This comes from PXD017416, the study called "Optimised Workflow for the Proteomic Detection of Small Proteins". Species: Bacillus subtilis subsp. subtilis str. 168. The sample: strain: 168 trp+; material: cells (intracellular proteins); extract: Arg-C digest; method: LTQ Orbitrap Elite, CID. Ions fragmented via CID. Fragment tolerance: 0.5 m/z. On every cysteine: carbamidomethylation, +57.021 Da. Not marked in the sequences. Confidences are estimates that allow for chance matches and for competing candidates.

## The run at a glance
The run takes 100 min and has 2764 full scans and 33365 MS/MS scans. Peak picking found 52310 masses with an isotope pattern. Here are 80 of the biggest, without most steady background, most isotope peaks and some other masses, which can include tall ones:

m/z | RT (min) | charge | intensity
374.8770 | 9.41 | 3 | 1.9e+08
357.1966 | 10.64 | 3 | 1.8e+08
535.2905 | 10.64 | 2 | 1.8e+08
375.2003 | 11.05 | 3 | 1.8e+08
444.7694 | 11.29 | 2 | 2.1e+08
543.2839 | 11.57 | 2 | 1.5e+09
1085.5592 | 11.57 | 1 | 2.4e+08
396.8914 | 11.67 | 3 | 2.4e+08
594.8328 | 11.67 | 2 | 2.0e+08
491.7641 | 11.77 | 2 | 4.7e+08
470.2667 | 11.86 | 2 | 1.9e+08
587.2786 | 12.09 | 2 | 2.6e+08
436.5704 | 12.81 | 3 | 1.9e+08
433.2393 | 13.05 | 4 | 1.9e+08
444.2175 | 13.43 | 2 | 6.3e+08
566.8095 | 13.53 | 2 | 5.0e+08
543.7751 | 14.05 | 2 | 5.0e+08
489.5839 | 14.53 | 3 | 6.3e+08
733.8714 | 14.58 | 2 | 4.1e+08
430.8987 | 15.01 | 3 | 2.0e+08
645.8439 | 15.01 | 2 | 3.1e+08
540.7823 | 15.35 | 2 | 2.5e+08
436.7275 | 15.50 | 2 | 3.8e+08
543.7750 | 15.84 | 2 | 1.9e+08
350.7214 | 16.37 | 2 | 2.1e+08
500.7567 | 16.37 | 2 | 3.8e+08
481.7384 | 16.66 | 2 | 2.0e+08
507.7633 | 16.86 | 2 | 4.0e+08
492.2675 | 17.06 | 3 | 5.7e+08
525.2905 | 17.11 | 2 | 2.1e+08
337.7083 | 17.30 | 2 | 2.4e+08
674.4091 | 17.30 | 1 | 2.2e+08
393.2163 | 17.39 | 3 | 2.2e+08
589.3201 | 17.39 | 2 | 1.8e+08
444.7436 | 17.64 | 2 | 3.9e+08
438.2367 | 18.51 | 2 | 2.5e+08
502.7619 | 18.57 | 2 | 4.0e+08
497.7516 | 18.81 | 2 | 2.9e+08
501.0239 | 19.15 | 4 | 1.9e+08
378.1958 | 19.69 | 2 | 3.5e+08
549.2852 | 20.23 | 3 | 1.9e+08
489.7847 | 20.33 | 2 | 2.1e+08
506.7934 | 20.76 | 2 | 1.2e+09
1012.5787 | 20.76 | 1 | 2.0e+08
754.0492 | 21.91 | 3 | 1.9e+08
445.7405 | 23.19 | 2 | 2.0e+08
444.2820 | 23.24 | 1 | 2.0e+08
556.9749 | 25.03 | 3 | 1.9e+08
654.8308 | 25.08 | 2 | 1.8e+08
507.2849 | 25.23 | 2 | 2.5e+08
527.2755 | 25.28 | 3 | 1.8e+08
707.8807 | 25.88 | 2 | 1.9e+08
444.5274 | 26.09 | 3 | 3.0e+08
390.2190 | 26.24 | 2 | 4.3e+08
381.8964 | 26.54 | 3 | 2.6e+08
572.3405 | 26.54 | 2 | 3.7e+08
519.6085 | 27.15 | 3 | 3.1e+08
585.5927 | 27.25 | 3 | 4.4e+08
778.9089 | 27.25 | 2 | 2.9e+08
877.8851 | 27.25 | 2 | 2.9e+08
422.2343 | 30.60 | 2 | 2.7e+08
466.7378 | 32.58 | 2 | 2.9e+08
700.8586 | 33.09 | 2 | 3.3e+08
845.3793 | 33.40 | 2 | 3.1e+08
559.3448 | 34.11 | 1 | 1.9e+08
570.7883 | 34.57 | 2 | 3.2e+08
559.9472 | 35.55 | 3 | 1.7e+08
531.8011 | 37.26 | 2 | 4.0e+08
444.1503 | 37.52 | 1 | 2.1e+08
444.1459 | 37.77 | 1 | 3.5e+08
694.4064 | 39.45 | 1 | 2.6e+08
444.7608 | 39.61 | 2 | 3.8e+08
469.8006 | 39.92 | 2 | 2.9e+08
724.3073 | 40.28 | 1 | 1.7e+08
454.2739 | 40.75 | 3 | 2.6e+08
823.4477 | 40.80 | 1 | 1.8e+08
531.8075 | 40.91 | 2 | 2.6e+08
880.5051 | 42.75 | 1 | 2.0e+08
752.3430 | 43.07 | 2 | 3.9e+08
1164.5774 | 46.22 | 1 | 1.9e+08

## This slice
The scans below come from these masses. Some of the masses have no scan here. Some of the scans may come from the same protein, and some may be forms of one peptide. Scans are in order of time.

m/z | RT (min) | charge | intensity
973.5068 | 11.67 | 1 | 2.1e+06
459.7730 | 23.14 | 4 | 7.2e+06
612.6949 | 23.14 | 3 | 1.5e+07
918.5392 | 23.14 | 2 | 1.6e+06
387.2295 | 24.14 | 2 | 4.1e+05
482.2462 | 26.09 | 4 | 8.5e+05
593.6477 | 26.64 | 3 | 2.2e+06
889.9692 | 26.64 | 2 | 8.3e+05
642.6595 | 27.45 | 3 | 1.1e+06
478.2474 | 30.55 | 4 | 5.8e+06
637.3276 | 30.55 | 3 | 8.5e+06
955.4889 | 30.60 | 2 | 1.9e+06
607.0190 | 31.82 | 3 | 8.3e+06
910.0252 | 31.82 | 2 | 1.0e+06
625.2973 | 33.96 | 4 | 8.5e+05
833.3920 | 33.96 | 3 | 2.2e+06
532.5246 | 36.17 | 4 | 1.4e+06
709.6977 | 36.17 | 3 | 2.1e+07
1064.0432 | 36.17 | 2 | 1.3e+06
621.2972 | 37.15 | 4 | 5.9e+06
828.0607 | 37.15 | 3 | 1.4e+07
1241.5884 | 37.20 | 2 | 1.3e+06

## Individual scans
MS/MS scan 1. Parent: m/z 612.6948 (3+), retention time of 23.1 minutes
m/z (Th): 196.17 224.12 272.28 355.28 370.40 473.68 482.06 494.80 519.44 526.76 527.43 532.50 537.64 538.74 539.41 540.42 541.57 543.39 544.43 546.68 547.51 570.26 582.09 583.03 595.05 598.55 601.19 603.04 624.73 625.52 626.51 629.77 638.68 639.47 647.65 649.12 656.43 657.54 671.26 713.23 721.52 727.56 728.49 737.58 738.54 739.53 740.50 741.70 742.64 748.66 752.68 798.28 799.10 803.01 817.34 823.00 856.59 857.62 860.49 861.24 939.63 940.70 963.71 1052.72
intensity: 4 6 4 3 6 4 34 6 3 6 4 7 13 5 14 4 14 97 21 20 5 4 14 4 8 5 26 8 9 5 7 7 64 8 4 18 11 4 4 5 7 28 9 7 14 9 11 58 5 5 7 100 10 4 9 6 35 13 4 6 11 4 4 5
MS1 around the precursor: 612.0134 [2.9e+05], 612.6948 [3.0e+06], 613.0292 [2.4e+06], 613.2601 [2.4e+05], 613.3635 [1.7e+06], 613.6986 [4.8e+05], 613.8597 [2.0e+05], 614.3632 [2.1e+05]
Candidates:
1. QLIGKTNPKEALPGTIR	confident
Source protein: Nucleoside diphosphate kinase (ndk, P31103)
Marked peaks: y5 = 543.39, y6 = 656.43, y7 = 727.56, y8 = 856.59, y10^2+ = 541.57, y11^2+ = 598.55, y12^2+ = 649.12, y13^2+ = 713.23, y14^2+ = 741.70, y15^2+ = 798.28, b3 = 355.28, b12^2+ = 647.65, b7-H2O = 737.58, b7-NH3 = 738.54, b9-H2O^2+ = 482.06, b10-H2O^2+ = 546.68, b11-H2O^2+ = 582.09, b12-H2O^2+ = 638.68, y5 isotope = 544.43, y6 isotope = 657.54, y7 isotope = 728.49, b7-NH3 isotope = 739.53, y8 isotope = 857.62

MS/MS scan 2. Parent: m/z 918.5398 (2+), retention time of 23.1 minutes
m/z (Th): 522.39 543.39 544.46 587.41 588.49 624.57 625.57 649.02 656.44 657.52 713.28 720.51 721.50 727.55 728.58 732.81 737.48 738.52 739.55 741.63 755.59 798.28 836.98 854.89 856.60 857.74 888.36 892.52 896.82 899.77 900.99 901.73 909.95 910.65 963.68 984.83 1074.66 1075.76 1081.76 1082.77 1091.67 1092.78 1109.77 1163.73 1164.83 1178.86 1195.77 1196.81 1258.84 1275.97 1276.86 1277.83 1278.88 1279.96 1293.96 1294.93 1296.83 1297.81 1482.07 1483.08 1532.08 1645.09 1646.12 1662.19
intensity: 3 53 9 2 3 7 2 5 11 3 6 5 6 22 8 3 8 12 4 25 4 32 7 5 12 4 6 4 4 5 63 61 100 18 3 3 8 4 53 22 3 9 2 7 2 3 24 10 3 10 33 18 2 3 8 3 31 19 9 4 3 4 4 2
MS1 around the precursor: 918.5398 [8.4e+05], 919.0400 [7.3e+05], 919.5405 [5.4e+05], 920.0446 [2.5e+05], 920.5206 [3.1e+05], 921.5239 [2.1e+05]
The same neutral mass as scan 1, in a different charge state and at about the same time. Shared peaks include that scan's y5, y6, y7, y8, y12^2+, y14^2+ and y15^2+.
Candidates:
1. QLIGKTNPKEALPGTIR	confident
Source protein: Nucleoside diphosphate kinase (ndk, P31103)
Marked peaks: y5 = 543.39, y6 = 656.44, y7 = 727.55, y8 = 856.60, y10 = 1081.76, y11 = 1195.77, y12 = 1296.83, y12^2+ = 649.02, y14 = 1482.07, y14^2+ = 741.63, y15^2+ = 798.28, b7 = 755.59, b10 = 1109.77, b12 = 1293.96, b16 = 1662.19, b5-H2O = 522.39, b6-NH3 = 624.57, b7-H2O = 737.48, b7-NH3 = 738.52, b9-NH3 = 963.68, b10-H2O = 1091.67, b10-NH3 = 1092.78, b11-NH3 = 1163.73, b12-H2O = 1275.97, b12-NH3 = 1276.86, b15-NH3 = 1532.08, b16-NH3 = 1645.09, precursor-H2O^2+ = 909.95, y5 isotope = 544.46, b6-NH3 isotope = 625.57, y6 isotope = 657.52, y7 isotope = 728.58, b7-NH3 isotope = 739.55, y8 isotope = 857.74, y10 isotope = 1082.77, b11-NH3 isotope = 1164.83, y11 isotope = 1196.81, b12-NH3 isotope = 1277.83, b12 isotope = 1294.93, y12 isotope = 1297.81, y14 isotope = 1483.08, b16-NH3 isotope = 1646.12

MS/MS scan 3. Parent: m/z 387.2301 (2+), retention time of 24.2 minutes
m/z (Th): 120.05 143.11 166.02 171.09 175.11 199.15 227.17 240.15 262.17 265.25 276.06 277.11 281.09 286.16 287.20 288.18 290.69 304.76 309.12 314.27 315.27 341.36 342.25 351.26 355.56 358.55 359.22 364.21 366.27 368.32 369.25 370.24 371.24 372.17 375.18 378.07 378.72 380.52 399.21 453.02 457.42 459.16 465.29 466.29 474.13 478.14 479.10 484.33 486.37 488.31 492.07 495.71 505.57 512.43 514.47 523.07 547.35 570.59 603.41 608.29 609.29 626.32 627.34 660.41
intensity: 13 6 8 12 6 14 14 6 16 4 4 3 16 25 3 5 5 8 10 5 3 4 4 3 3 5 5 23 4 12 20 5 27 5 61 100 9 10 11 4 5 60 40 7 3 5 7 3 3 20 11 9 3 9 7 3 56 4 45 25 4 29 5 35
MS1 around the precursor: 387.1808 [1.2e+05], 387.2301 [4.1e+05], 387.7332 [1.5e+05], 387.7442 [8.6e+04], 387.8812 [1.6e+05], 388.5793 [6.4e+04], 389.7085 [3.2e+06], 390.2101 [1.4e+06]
Candidates:
1. IGDILSR	leaning
2. LGDIISR	doubtful
The sequence fits with Ile and with Leu.
Source protein: Nucleoside diphosphate kinase (ndk, P31103) (or a close relative)
Marked peaks for the first candidate: y1 = 175.11, y2 = 262.17, y3 = 375.18, y4 = 488.31, y5 = 603.41, y6 = 660.41, b2 = 171.09, b3 = 286.16, b4 = 399.21, b5 = 512.43, a2 = 143.11, a4 = 371.24, a5 = 484.33, precursor-H2O^2+ = 378.07

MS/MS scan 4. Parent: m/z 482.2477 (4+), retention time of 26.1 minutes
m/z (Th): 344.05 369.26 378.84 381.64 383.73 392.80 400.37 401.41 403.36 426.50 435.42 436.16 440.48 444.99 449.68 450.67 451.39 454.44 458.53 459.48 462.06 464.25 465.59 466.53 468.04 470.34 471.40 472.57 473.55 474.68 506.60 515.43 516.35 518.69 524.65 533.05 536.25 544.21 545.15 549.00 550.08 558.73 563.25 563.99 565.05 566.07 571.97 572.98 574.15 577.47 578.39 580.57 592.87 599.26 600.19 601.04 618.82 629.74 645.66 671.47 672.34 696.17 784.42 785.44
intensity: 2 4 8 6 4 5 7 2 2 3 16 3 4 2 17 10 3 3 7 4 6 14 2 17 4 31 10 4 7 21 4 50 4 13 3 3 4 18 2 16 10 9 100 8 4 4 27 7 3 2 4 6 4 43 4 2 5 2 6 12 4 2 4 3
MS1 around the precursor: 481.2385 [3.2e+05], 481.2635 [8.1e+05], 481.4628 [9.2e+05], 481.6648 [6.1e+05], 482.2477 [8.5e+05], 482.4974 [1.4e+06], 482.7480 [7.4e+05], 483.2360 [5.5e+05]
Candidates:
1. M[+15.9949]MEKTFIMVKPDGVQR	leaning
2. MM[+15.9949]EKTFIMVKPDGVQR	doubtful
The doubt is over which residue is modified.
Source protein: Nucleoside diphosphate kinase (ndk, P31103)
Marked peaks for the first candidate: y6 = 671.47, y9^2+ = 515.43, y10^2+ = 571.97, b4 = 536.25, b6 = 784.42, y8^2+ or b7^2+ = 449.68, y6 isotope = 672.34

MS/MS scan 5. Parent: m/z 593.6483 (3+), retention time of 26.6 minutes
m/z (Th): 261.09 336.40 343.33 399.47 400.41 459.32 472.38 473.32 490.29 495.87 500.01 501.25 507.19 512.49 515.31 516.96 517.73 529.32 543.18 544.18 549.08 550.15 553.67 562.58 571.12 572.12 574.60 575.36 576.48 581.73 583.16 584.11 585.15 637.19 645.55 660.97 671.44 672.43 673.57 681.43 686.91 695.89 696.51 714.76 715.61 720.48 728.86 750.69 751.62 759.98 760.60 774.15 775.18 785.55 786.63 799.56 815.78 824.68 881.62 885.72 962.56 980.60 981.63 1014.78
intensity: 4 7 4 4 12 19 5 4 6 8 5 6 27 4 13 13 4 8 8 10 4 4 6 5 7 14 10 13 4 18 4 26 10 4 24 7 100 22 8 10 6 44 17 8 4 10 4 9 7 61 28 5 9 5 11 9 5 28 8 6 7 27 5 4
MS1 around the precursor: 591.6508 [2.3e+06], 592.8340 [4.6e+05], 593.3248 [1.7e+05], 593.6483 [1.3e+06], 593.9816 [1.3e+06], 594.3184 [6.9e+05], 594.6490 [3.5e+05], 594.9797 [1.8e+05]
Candidates:
1. MEKTFIMVKPDGVQR	confident
Source protein: Nucleoside diphosphate kinase (ndk, P31103)
Marked peaks: y4 = 459.32, y6 = 671.44, y7 = 799.56, y7^2+ = 400.41, y9^2+ = 515.31, y10^2+ = 572.12, y11^2+ = 645.55, y12^2+ = 695.89, y13^2+ = 759.98, y14^2+ = 824.68, b2 = 261.09, b4 = 490.29, b8 = 980.60, b11^2+ = 660.97, b4-H2O = 472.38, b8-H2O = 962.56, y6 isotope = 672.43, b8 isotope = 981.63

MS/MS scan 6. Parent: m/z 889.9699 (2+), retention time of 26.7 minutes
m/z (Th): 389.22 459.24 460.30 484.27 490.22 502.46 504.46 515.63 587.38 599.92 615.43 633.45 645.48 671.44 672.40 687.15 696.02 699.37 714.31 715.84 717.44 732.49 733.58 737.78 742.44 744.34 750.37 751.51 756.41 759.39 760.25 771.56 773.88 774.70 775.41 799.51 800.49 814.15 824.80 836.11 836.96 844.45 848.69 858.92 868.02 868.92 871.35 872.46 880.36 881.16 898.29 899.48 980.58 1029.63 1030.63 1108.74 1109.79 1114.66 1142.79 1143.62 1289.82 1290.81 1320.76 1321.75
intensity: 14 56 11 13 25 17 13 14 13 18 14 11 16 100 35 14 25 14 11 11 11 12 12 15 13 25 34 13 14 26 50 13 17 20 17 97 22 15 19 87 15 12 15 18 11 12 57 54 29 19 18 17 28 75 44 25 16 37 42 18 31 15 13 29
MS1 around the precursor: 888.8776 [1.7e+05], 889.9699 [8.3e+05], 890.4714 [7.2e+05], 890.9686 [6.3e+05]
Same neutral mass as scan 5, in a different charge state and at about the same time. The peaks in common include that scan's y4, y6, y7, y9^2+, y11^2+, y12^2+, y13^2+ and y14^2+.
Candidates:
1. MEKTFIMVKPDGVQR	confident
Source protein: Nucleoside diphosphate kinase (ndk, P31103)
Marked peaks: y4 = 459.24, y6 = 671.44, y7 = 799.51, y9 = 1029.63, y9^2+ = 515.63, y10 = 1142.79, y11 = 1289.82, y11^2+ = 645.48, y12^2+ = 696.02, y13^2+ = 760.25, y14^2+ = 824.80, b3 = 389.22, b4 = 490.22, b6 = 750.37, b8 = 980.58, b9 = 1108.74, b11 = 1320.76, b6-H2O = 732.49, y4 isotope = 460.30, y6 isotope = 672.40, b6 isotope = 751.51, y7 isotope = 800.49, y9 isotope = 1030.63, b9 isotope = 1109.79, y10 isotope = 1143.62, y11 isotope = 1290.81

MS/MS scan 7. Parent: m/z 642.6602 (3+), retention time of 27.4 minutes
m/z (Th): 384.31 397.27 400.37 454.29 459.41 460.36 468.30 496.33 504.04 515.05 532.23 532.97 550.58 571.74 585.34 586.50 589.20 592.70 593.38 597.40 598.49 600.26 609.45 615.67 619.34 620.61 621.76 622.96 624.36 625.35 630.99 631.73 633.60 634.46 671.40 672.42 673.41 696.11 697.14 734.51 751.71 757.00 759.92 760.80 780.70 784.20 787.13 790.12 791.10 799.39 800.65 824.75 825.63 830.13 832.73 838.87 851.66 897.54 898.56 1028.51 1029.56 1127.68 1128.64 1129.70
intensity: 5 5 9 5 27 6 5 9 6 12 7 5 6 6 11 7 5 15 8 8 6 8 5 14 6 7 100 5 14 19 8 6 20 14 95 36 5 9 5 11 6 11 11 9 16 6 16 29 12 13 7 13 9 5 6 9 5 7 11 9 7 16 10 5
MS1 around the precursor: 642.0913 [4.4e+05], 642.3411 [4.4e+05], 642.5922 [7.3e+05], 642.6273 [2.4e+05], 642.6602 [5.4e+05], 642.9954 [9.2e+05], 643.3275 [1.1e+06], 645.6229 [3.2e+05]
Compared with scan 6, this peptide measures about 147.03 Da heavier. The peaks in common include that scan's y4, y6, y7, y12^2+, y13^2+ and y14^2+. Shifted by that mass: that scan's b6 to 897.54 (b7 here), b8 to 1127.68 (b9 here).
Candidates:
1. MM[+15.9949]EKTFIMVKPDGVQR	tentative
2. M[+15.9949]MEKTFIMVKPDGVQR	tentative
The doubt is over which residue is modified.
Source protein: Nucleoside diphosphate kinase (ndk, P31103)
Marked peaks for the first candidate: y4 = 459.41, y6 = 671.40, y7 = 799.39, y7^2+ = 400.37, y8 = 898.56, y12^2+ = 696.11, y13^2+ = 759.92, y14^2+ = 824.75, b7 = 897.54, b8 = 1028.51, b8^2+ = 515.05, b9 = 1127.68, b12^2+ = 734.51, y3-H2O = 384.31, y4 isotope = 460.36, y6 isotope = 672.42, b9 isotope = 1128.64

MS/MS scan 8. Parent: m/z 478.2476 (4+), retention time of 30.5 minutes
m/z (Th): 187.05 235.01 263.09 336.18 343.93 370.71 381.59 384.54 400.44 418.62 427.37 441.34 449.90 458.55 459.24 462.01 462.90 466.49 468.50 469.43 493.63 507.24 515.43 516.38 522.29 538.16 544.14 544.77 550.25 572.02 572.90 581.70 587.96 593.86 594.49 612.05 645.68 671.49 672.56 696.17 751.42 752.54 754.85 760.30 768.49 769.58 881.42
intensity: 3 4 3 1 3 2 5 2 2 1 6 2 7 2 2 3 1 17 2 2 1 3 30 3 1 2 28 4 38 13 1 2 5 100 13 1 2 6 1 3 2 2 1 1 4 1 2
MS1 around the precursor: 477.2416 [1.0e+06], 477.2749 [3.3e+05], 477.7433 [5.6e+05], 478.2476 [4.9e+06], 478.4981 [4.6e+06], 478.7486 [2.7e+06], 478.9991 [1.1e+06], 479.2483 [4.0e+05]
Against scan 6, this peptide measures about 131.04 Da heavier. Shared peaks include scan 6's y4, y6, y9^2+ and y12^2+.
Candidates:
1. MMEKTFIMVKPDGVQR	confident
Source protein: Nucleoside diphosphate kinase (ndk, P31103)
Marked peaks: y4 = 459.24, y6 = 671.49, y8^2+ = 449.90, y9^2+ = 515.43, y10^2+ = 572.02, y12^2+ = 696.17, y14^3+ = 550.25, y15^3+ = 593.86, b2 = 263.09, b6 = 768.49, y14-H2O^3+ = 544.14, y6 isotope = 672.56, b6 isotope = 769.58

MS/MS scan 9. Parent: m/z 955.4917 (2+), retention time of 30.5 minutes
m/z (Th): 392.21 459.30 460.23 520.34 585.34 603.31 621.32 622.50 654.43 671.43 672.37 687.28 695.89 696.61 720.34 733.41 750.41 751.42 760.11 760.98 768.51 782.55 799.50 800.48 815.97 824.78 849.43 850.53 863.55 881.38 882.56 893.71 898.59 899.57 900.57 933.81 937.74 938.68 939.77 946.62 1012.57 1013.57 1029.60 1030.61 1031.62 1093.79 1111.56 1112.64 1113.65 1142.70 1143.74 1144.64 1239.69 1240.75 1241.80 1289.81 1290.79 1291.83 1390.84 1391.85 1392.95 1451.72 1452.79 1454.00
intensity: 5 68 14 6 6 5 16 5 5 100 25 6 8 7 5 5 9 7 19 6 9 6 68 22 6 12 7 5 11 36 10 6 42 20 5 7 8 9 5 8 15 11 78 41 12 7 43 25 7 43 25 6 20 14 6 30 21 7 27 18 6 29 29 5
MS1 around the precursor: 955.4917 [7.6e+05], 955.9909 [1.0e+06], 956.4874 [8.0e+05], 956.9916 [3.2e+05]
The same neutral mass as scan 8, at another charge and at about the same time. The peaks in common include that scan's b6, y4, y6 and y12^2+.
Candidates:
1. MMEKTFIMVKPDGVQR	confident
Source protein: Nucleoside diphosphate kinase (ndk, P31103)
Marked peaks: y4 = 459.30, y6 = 671.43, y7 = 799.50, y8 = 898.59, y9 = 1029.60, y10 = 1142.70, y11 = 1289.81, y12 = 1390.84, y12^2+ = 695.89, y13^2+ = 760.11, y14^2+ = 824.78, b3 = 392.21, b4 = 520.34, b5 = 621.32, b6 = 768.51, b7 = 881.38, b8 = 1012.57, b9 = 1111.56, b10 = 1239.69, b12 = 1451.72, y6-NH3 = 654.43, y7-NH3 = 782.55, b5-H2O = 603.31, b6-H2O = 750.41, b7-H2O = 863.55, precursor-H2O^2+ = 946.62, y4 isotope = 460.23, b5 isotope = 622.50, y6 isotope = 672.37, y7 isotope = 800.48, b7 isotope = 882.56, y8 isotope = 899.57, b8 isotope = 1013.57, y9 isotope = 1030.61, b9 isotope = 1112.64, y10 isotope = 1143.74, b10 isotope = 1240.75, y11 isotope = 1290.79, y12 isotope = 1391.85, b12 isotope = 1452.79

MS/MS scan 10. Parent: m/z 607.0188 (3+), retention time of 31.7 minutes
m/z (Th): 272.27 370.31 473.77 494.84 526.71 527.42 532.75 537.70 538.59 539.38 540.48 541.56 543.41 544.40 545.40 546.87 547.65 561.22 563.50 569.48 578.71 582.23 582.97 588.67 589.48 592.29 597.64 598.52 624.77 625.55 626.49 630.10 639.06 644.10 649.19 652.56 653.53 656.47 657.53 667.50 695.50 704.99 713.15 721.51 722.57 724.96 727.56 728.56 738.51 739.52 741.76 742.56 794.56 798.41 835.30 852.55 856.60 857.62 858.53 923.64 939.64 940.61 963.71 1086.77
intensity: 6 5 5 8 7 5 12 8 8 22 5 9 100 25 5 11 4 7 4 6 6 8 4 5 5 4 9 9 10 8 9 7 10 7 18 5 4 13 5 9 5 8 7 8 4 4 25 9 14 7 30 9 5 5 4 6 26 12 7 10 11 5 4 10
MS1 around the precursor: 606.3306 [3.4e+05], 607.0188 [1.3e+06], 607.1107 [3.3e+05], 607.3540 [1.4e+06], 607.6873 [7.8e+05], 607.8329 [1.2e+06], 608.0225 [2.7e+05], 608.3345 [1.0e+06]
Against scan 1, this peptide measures about 17.03 Da lighter. The peaks in common include scan 1's y6, y7, y8, y10^2+, y11^2+, y12^2+, y13^2+ and y14^2+. Shifted by that mass, divided by the ion's charge: that scan's b12^2+ to 639.06.
Candidates:
1. [-17.0265]-QLIGKTNPKEALPGTIR	confident
Source protein: Nucleoside diphosphate kinase (ndk, P31103)
Marked peaks: y5 = 543.41, y5^2+ = 272.27, y6 = 656.47, y7 = 727.56, y8 = 856.60, y10^2+ = 541.56, y11^2+ = 598.52, y12^2+ = 649.19, y13^2+ = 713.15, y14^2+ = 741.76, y14^3+ = 494.84, b7 = 738.51, b9 = 963.71, b10^2+ = 546.87, b11^2+ = 582.23, b12^2+ = 639.06, b7-NH3 = 721.51, y5 isotope = 544.40, y6 isotope = 657.53, b7-NH3 isotope = 722.57, y7 isotope = 728.56, b7 isotope = 739.52, y8 isotope = 857.62

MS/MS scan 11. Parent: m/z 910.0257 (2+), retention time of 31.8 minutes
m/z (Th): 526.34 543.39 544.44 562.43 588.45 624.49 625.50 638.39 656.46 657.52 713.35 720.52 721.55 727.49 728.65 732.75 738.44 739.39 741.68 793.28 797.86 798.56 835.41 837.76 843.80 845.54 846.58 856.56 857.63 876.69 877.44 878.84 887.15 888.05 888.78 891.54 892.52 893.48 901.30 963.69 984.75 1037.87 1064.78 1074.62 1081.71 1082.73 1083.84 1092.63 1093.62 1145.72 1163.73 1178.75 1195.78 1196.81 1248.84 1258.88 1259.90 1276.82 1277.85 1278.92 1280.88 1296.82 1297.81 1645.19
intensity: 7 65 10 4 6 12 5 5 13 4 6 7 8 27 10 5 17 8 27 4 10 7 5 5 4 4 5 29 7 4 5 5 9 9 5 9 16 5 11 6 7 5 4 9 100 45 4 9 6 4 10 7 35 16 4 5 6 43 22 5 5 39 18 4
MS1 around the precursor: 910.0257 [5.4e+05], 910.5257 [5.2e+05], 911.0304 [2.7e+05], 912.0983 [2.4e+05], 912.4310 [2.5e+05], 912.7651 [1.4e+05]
The same neutral mass as scan 10, in a different charge state and at about the same time. Shared peaks include scan 10's b7, b9, y5, y6, y7, y8 and y14^2+.
Candidates:
1. [-17.0265]-QLIGKTNPKEALPGTIR	confident
Source protein: Nucleoside diphosphate kinase (ndk, P31103)
Marked peaks: y5 = 543.39, y6 = 656.46, y7 = 727.49, y8 = 856.56, y9 = 984.75, y10 = 1081.71, y11 = 1195.78, y12 = 1296.82, y14^2+ = 741.68, b6 = 624.49, b7 = 738.44, b8 = 835.41, b9 = 963.69, b10 = 1092.63, b11 = 1163.73, b12 = 1276.82, y5-NH3 = 526.34, y6-H2O = 638.39, y11-NH3 = 1178.75, b7-H2O = 720.52, b7-NH3 = 721.55, b10-H2O = 1074.62, b11-H2O = 1145.72, b12-H2O = 1258.88, b12-NH3 = 1259.90, a12 = 1248.84, precursor-H2O^2+ = 901.30, y5 isotope = 544.44, b6 isotope = 625.50, y6 isotope = 657.52, y7 isotope = 728.65, b7 isotope = 739.39, y8 isotope = 857.63, y10 isotope = 1082.73, b10 isotope = 1093.62, y11 isotope = 1196.81, b12 isotope = 1277.85, y12 isotope = 1297.81

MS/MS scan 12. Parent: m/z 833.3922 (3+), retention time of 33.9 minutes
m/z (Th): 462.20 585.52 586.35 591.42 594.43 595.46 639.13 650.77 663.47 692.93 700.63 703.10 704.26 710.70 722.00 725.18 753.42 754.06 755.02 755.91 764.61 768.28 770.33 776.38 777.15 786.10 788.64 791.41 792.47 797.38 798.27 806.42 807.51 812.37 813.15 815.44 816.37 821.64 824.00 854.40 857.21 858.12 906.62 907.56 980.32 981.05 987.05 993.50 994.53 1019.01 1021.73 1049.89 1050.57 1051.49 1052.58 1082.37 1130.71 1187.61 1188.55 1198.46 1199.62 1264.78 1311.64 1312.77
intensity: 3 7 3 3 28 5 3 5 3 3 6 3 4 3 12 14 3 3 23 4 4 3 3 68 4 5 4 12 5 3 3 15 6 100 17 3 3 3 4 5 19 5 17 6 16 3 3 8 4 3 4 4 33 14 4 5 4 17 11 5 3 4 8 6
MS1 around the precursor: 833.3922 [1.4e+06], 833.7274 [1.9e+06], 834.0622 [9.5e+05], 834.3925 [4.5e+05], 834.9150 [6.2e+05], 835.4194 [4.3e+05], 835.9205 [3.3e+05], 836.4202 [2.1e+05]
Candidates:
1. GDYGM[+15.9949]FVGKNIIHGSDSLESAER	confident
Source protein: Nucleoside diphosphate kinase (ndk, P31103)
Marked peaks: y4 = 462.20, y7 = 791.41, y9 = 993.50, y10 = 1050.57, y11 = 1187.61, y11^2+ = 594.43, y14^2+ = 764.61, y16^2+ = 857.21, y17^2+ = 906.62, y18^2+ = 980.32, y20^3+ = 722.00, y21^3+ = 776.38, b12 = 1311.64, b13^2+ = 725.18, b14^2+ = 753.42, b16^2+ = 854.40, b19^2+ = 1019.01, y7 isotope = 792.47, y9 isotope = 994.53, y10 isotope = 1051.49, y11 isotope = 1188.55, b12 isotope = 1312.77

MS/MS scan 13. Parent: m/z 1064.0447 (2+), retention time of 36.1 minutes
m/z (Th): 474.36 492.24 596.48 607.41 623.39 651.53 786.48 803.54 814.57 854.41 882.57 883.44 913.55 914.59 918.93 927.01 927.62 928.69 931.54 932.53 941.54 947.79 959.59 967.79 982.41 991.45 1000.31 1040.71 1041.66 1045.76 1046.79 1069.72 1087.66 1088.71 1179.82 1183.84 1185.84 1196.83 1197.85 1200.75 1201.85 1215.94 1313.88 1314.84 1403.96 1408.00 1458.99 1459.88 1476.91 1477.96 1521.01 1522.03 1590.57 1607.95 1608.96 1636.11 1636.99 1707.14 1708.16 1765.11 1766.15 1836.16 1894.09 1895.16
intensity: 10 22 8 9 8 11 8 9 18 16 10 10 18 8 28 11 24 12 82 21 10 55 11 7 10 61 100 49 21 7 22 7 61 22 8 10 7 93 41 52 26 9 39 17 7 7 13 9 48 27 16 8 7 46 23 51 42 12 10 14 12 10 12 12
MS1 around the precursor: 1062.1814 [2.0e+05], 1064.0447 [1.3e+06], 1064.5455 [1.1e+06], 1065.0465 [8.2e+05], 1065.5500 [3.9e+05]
Candidates:
1. KYEVMYIIRPNIDEESK	confident
Source protein: Small ribosomal subunit protein bS6 (rpsF, P21468)
Marked peaks: y4 = 492.24, y5 = 607.41, y8 = 931.54, y9 = 1087.66, y10 = 1200.75, y11 = 1313.88, y12 = 1476.91, y13 = 1607.95, y14 = 1707.14, y14^2+ = 854.41, y15 = 1836.16, y15^2+ = 918.93, y16^2+ = 1000.31, b5 = 651.53, b6 = 814.57, b7 = 927.62, b8 = 1040.71, b9 = 1196.83, b11 = 1408.00, b12 = 1521.01, b13 = 1636.11, b14 = 1765.11, b15 = 1894.09, b15^2+ = 947.79, y4-H2O = 474.36, y8-H2O = 913.55, y9-H2O = 1069.72, b9-NH3 = 1179.82, a5 = 623.39, a6 = 786.48, b16^2+ or y16-H2O^2+ = 991.45, b7 isotope = 928.69, y8 isotope = 932.53, b8 isotope = 1041.66, y9 isotope = 1088.71, b9 isotope = 1197.85, y10 isotope = 1201.85, y11 isotope = 1314.84, y12 isotope = 1477.96, b12 isotope = 1522.03, y13 isotope = 1608.96, b13 isotope = 1636.99, y14 isotope = 1708.16, b14 isotope = 1766.15, b15 isotope = 1895.16

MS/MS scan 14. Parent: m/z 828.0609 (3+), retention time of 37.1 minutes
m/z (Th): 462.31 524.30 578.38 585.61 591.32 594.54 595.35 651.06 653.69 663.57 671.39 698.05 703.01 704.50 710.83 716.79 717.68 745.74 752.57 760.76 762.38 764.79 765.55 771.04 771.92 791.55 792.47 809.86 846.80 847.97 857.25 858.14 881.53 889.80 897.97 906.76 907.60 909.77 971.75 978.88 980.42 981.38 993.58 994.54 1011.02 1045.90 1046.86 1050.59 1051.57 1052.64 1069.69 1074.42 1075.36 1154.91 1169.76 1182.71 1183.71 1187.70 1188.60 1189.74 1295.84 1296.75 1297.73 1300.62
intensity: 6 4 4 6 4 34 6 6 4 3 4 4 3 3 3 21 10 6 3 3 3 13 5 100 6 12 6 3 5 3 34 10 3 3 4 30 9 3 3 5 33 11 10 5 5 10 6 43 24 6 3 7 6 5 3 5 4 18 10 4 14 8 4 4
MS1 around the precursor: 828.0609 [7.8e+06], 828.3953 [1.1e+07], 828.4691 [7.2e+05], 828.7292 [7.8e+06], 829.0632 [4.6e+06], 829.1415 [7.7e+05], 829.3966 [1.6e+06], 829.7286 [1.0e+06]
Compared with scan 12, the neutral mass is about 15.99 Da lighter. The peaks in common include scan 12's y9, y10, y11, y11^2+, y14^2+, y16^2+, y17^2+ and y18^2+. Moved by the same mass, divided by the ion's charge: scan 12's b12 to 1295.84, y21^3+ to 771.04.
Candidates:
1. GDYGMFVGKNIIHGSDSLESAER	confident
Source protein: Nucleoside diphosphate kinase (ndk, P31103)
Marked peaks: y4 = 462.31, y5 = 591.32, y6 = 704.50, y7 = 791.55, y9 = 993.58, y10 = 1050.59, y11 = 1187.70, y11^2+ = 594.54, y12^2+ = 651.06, y14^2+ = 764.79, y16^2+ = 857.25, y17^2+ = 906.76, y18^2+ = 980.42, y21^3+ = 771.04, b5 = 524.30, b6 = 671.39, b10 = 1069.69, b11 = 1182.71, b12 = 1295.84, y20^3+ or b13^2+ = 716.79, y19^2+ or b20-H2O^2+ = 1045.90, y7 isotope = 792.47, y9 isotope = 994.54, y11 isotope = 1188.60, b12 isotope = 1296.75

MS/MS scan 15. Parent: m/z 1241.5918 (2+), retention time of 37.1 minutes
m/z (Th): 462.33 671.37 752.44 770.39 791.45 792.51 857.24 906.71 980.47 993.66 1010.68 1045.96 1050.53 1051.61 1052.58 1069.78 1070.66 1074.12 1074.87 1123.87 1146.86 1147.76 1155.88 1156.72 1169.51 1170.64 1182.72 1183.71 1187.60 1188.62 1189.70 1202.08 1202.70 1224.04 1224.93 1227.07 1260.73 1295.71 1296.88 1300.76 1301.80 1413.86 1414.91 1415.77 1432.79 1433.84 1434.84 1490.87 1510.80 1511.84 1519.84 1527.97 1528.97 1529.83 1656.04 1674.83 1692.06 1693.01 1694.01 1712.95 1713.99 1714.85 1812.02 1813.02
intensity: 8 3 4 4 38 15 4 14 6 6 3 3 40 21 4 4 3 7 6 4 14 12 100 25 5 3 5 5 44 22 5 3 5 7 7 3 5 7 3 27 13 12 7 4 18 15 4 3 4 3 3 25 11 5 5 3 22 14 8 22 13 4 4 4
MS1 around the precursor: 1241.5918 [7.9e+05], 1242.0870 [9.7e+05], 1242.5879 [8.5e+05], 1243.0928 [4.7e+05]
Same neutral mass as scan 14, at another charge and at about the same time. Recurring here: that scan's b11, b12, y4, y7, y9, y10, y11 and y16^2+.
Candidates:
1. GDYGMFVGKNIIHGSDSLESAER	confident
Source protein: Nucleoside diphosphate kinase (ndk, P31103)
Marked peaks: y4 = 462.33, y7 = 791.45, y9 = 993.66, y10 = 1050.53, y11 = 1187.60, y12 = 1300.76, y13 = 1413.86, y14 = 1527.97, y15 = 1656.04, y16 = 1712.95, y16^2+ = 857.24, y17 = 1812.02, y20^2+ = 1074.12, y21^2+ = 1155.88, b6 = 671.37, b7 = 770.39, b11 = 1182.72, b12 = 1295.71, b13 = 1432.79, b16 = 1692.06, y11-H2O = 1169.51, y14-NH3 = 1510.80, y21-H2O^2+ = 1146.86, b7-H2O = 752.44, b16-NH3 = 1674.83, y17^2+ or y8 = 906.71, y7 isotope = 792.51, y11 isotope = 1188.62, b12 isotope = 1296.88, y12 isotope = 1301.80, b13 isotope = 1433.84, y14-NH3 isotope = 1511.84, y14 isotope = 1528.97, b16 isotope = 1693.01, y16 isotope = 1713.99, y17 isotope = 1813.02

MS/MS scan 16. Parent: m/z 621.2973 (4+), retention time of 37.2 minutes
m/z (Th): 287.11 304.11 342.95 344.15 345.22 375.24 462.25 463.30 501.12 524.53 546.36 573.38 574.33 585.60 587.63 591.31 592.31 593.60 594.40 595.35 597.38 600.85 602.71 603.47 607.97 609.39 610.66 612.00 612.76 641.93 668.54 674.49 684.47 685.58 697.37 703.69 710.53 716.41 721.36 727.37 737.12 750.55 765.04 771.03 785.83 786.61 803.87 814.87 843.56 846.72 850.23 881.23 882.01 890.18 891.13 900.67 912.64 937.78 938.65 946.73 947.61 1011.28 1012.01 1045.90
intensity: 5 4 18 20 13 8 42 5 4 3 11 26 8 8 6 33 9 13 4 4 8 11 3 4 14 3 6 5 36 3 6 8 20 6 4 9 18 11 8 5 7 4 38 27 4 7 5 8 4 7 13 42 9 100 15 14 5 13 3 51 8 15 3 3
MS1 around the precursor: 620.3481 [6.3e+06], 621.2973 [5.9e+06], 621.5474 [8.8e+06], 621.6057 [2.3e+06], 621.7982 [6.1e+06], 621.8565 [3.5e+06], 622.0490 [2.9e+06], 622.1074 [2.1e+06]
Same neutral mass as scan 14, in a different charge state and at about the same time. Recurring here: that scan's y4, y5 and y21^3+.
Candidates:
1. GDYGMFVGKNIIHGSDSLESAER	confident
Source protein: Nucleoside diphosphate kinase (ndk, P31103)
Marked peaks: y2 = 304.11, y3 = 375.24, y4 = 462.25, y5 = 591.31, y21^3+ = 771.03, b17^2+ = 890.18, b18^2+ = 946.73, b19^2+ = 1011.28, b19^3+ = 674.49, b20^3+ = 703.69, y5-H2O = 573.38, y4 isotope = 463.30, y5 isotope = 592.31

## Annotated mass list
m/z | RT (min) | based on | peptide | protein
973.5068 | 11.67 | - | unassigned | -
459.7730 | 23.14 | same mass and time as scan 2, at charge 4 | QLIGKTNPKEALPGTIR | ndk
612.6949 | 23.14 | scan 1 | QLIGKTNPKEALPGTIR | ndk
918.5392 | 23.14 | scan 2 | QLIGKTNPKEALPGTIR | ndk
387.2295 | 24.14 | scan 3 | IGDILSR (I or L uncertain) | ndk (or a close relative)
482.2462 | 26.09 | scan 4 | M[+15.9949]MEKTFIMVKPDGVQR (site uncertain) | ndk
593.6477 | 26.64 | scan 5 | MEKTFIMVKPDGVQR | ndk
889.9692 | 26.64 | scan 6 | MEKTFIMVKPDGVQR | ndk
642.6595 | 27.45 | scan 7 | MM[+15.9949]EKTFIMVKPDGVQR (site uncertain) | ndk
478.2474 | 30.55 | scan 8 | MMEKTFIMVKPDGVQR | ndk
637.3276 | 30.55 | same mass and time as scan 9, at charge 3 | MMEKTFIMVKPDGVQR | ndk
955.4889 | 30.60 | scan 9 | MMEKTFIMVKPDGVQR | ndk
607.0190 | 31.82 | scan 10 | [-17.0265]-QLIGKTNPKEALPGTIR | ndk
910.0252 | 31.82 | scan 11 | [-17.0265]-QLIGKTNPKEALPGTIR | ndk
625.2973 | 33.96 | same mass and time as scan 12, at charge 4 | GDYGM[+15.9949]FVGKNIIHGSDSLESAER | ndk
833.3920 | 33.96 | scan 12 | GDYGM[+15.9949]FVGKNIIHGSDSLESAER | ndk
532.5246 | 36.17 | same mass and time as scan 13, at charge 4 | KYEVMYIIRPNIDEESK | rpsF
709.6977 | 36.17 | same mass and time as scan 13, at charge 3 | KYEVMYIIRPNIDEESK | rpsF
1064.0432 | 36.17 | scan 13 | KYEVMYIIRPNIDEESK | rpsF
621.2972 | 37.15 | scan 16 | GDYGMFVGKNIIHGSDSLESAER | ndk
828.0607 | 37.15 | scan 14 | GDYGMFVGKNIIHGSDSLESAER | ndk
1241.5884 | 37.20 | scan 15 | GDYGMFVGKNIIHGSDSLESAER | ndk

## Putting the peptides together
- Scans 1, 2, 3, 4, 5, 6, 7, 8, 9, 10, 11, 12, 14, 15 and 16: 5 peptides of Nucleoside diphosphate kinase (ndk, P31103). These scans cover residues 1-16, 19-25 and 87-126 of its 149 residues. 1 of the peptides could also come from a close relative.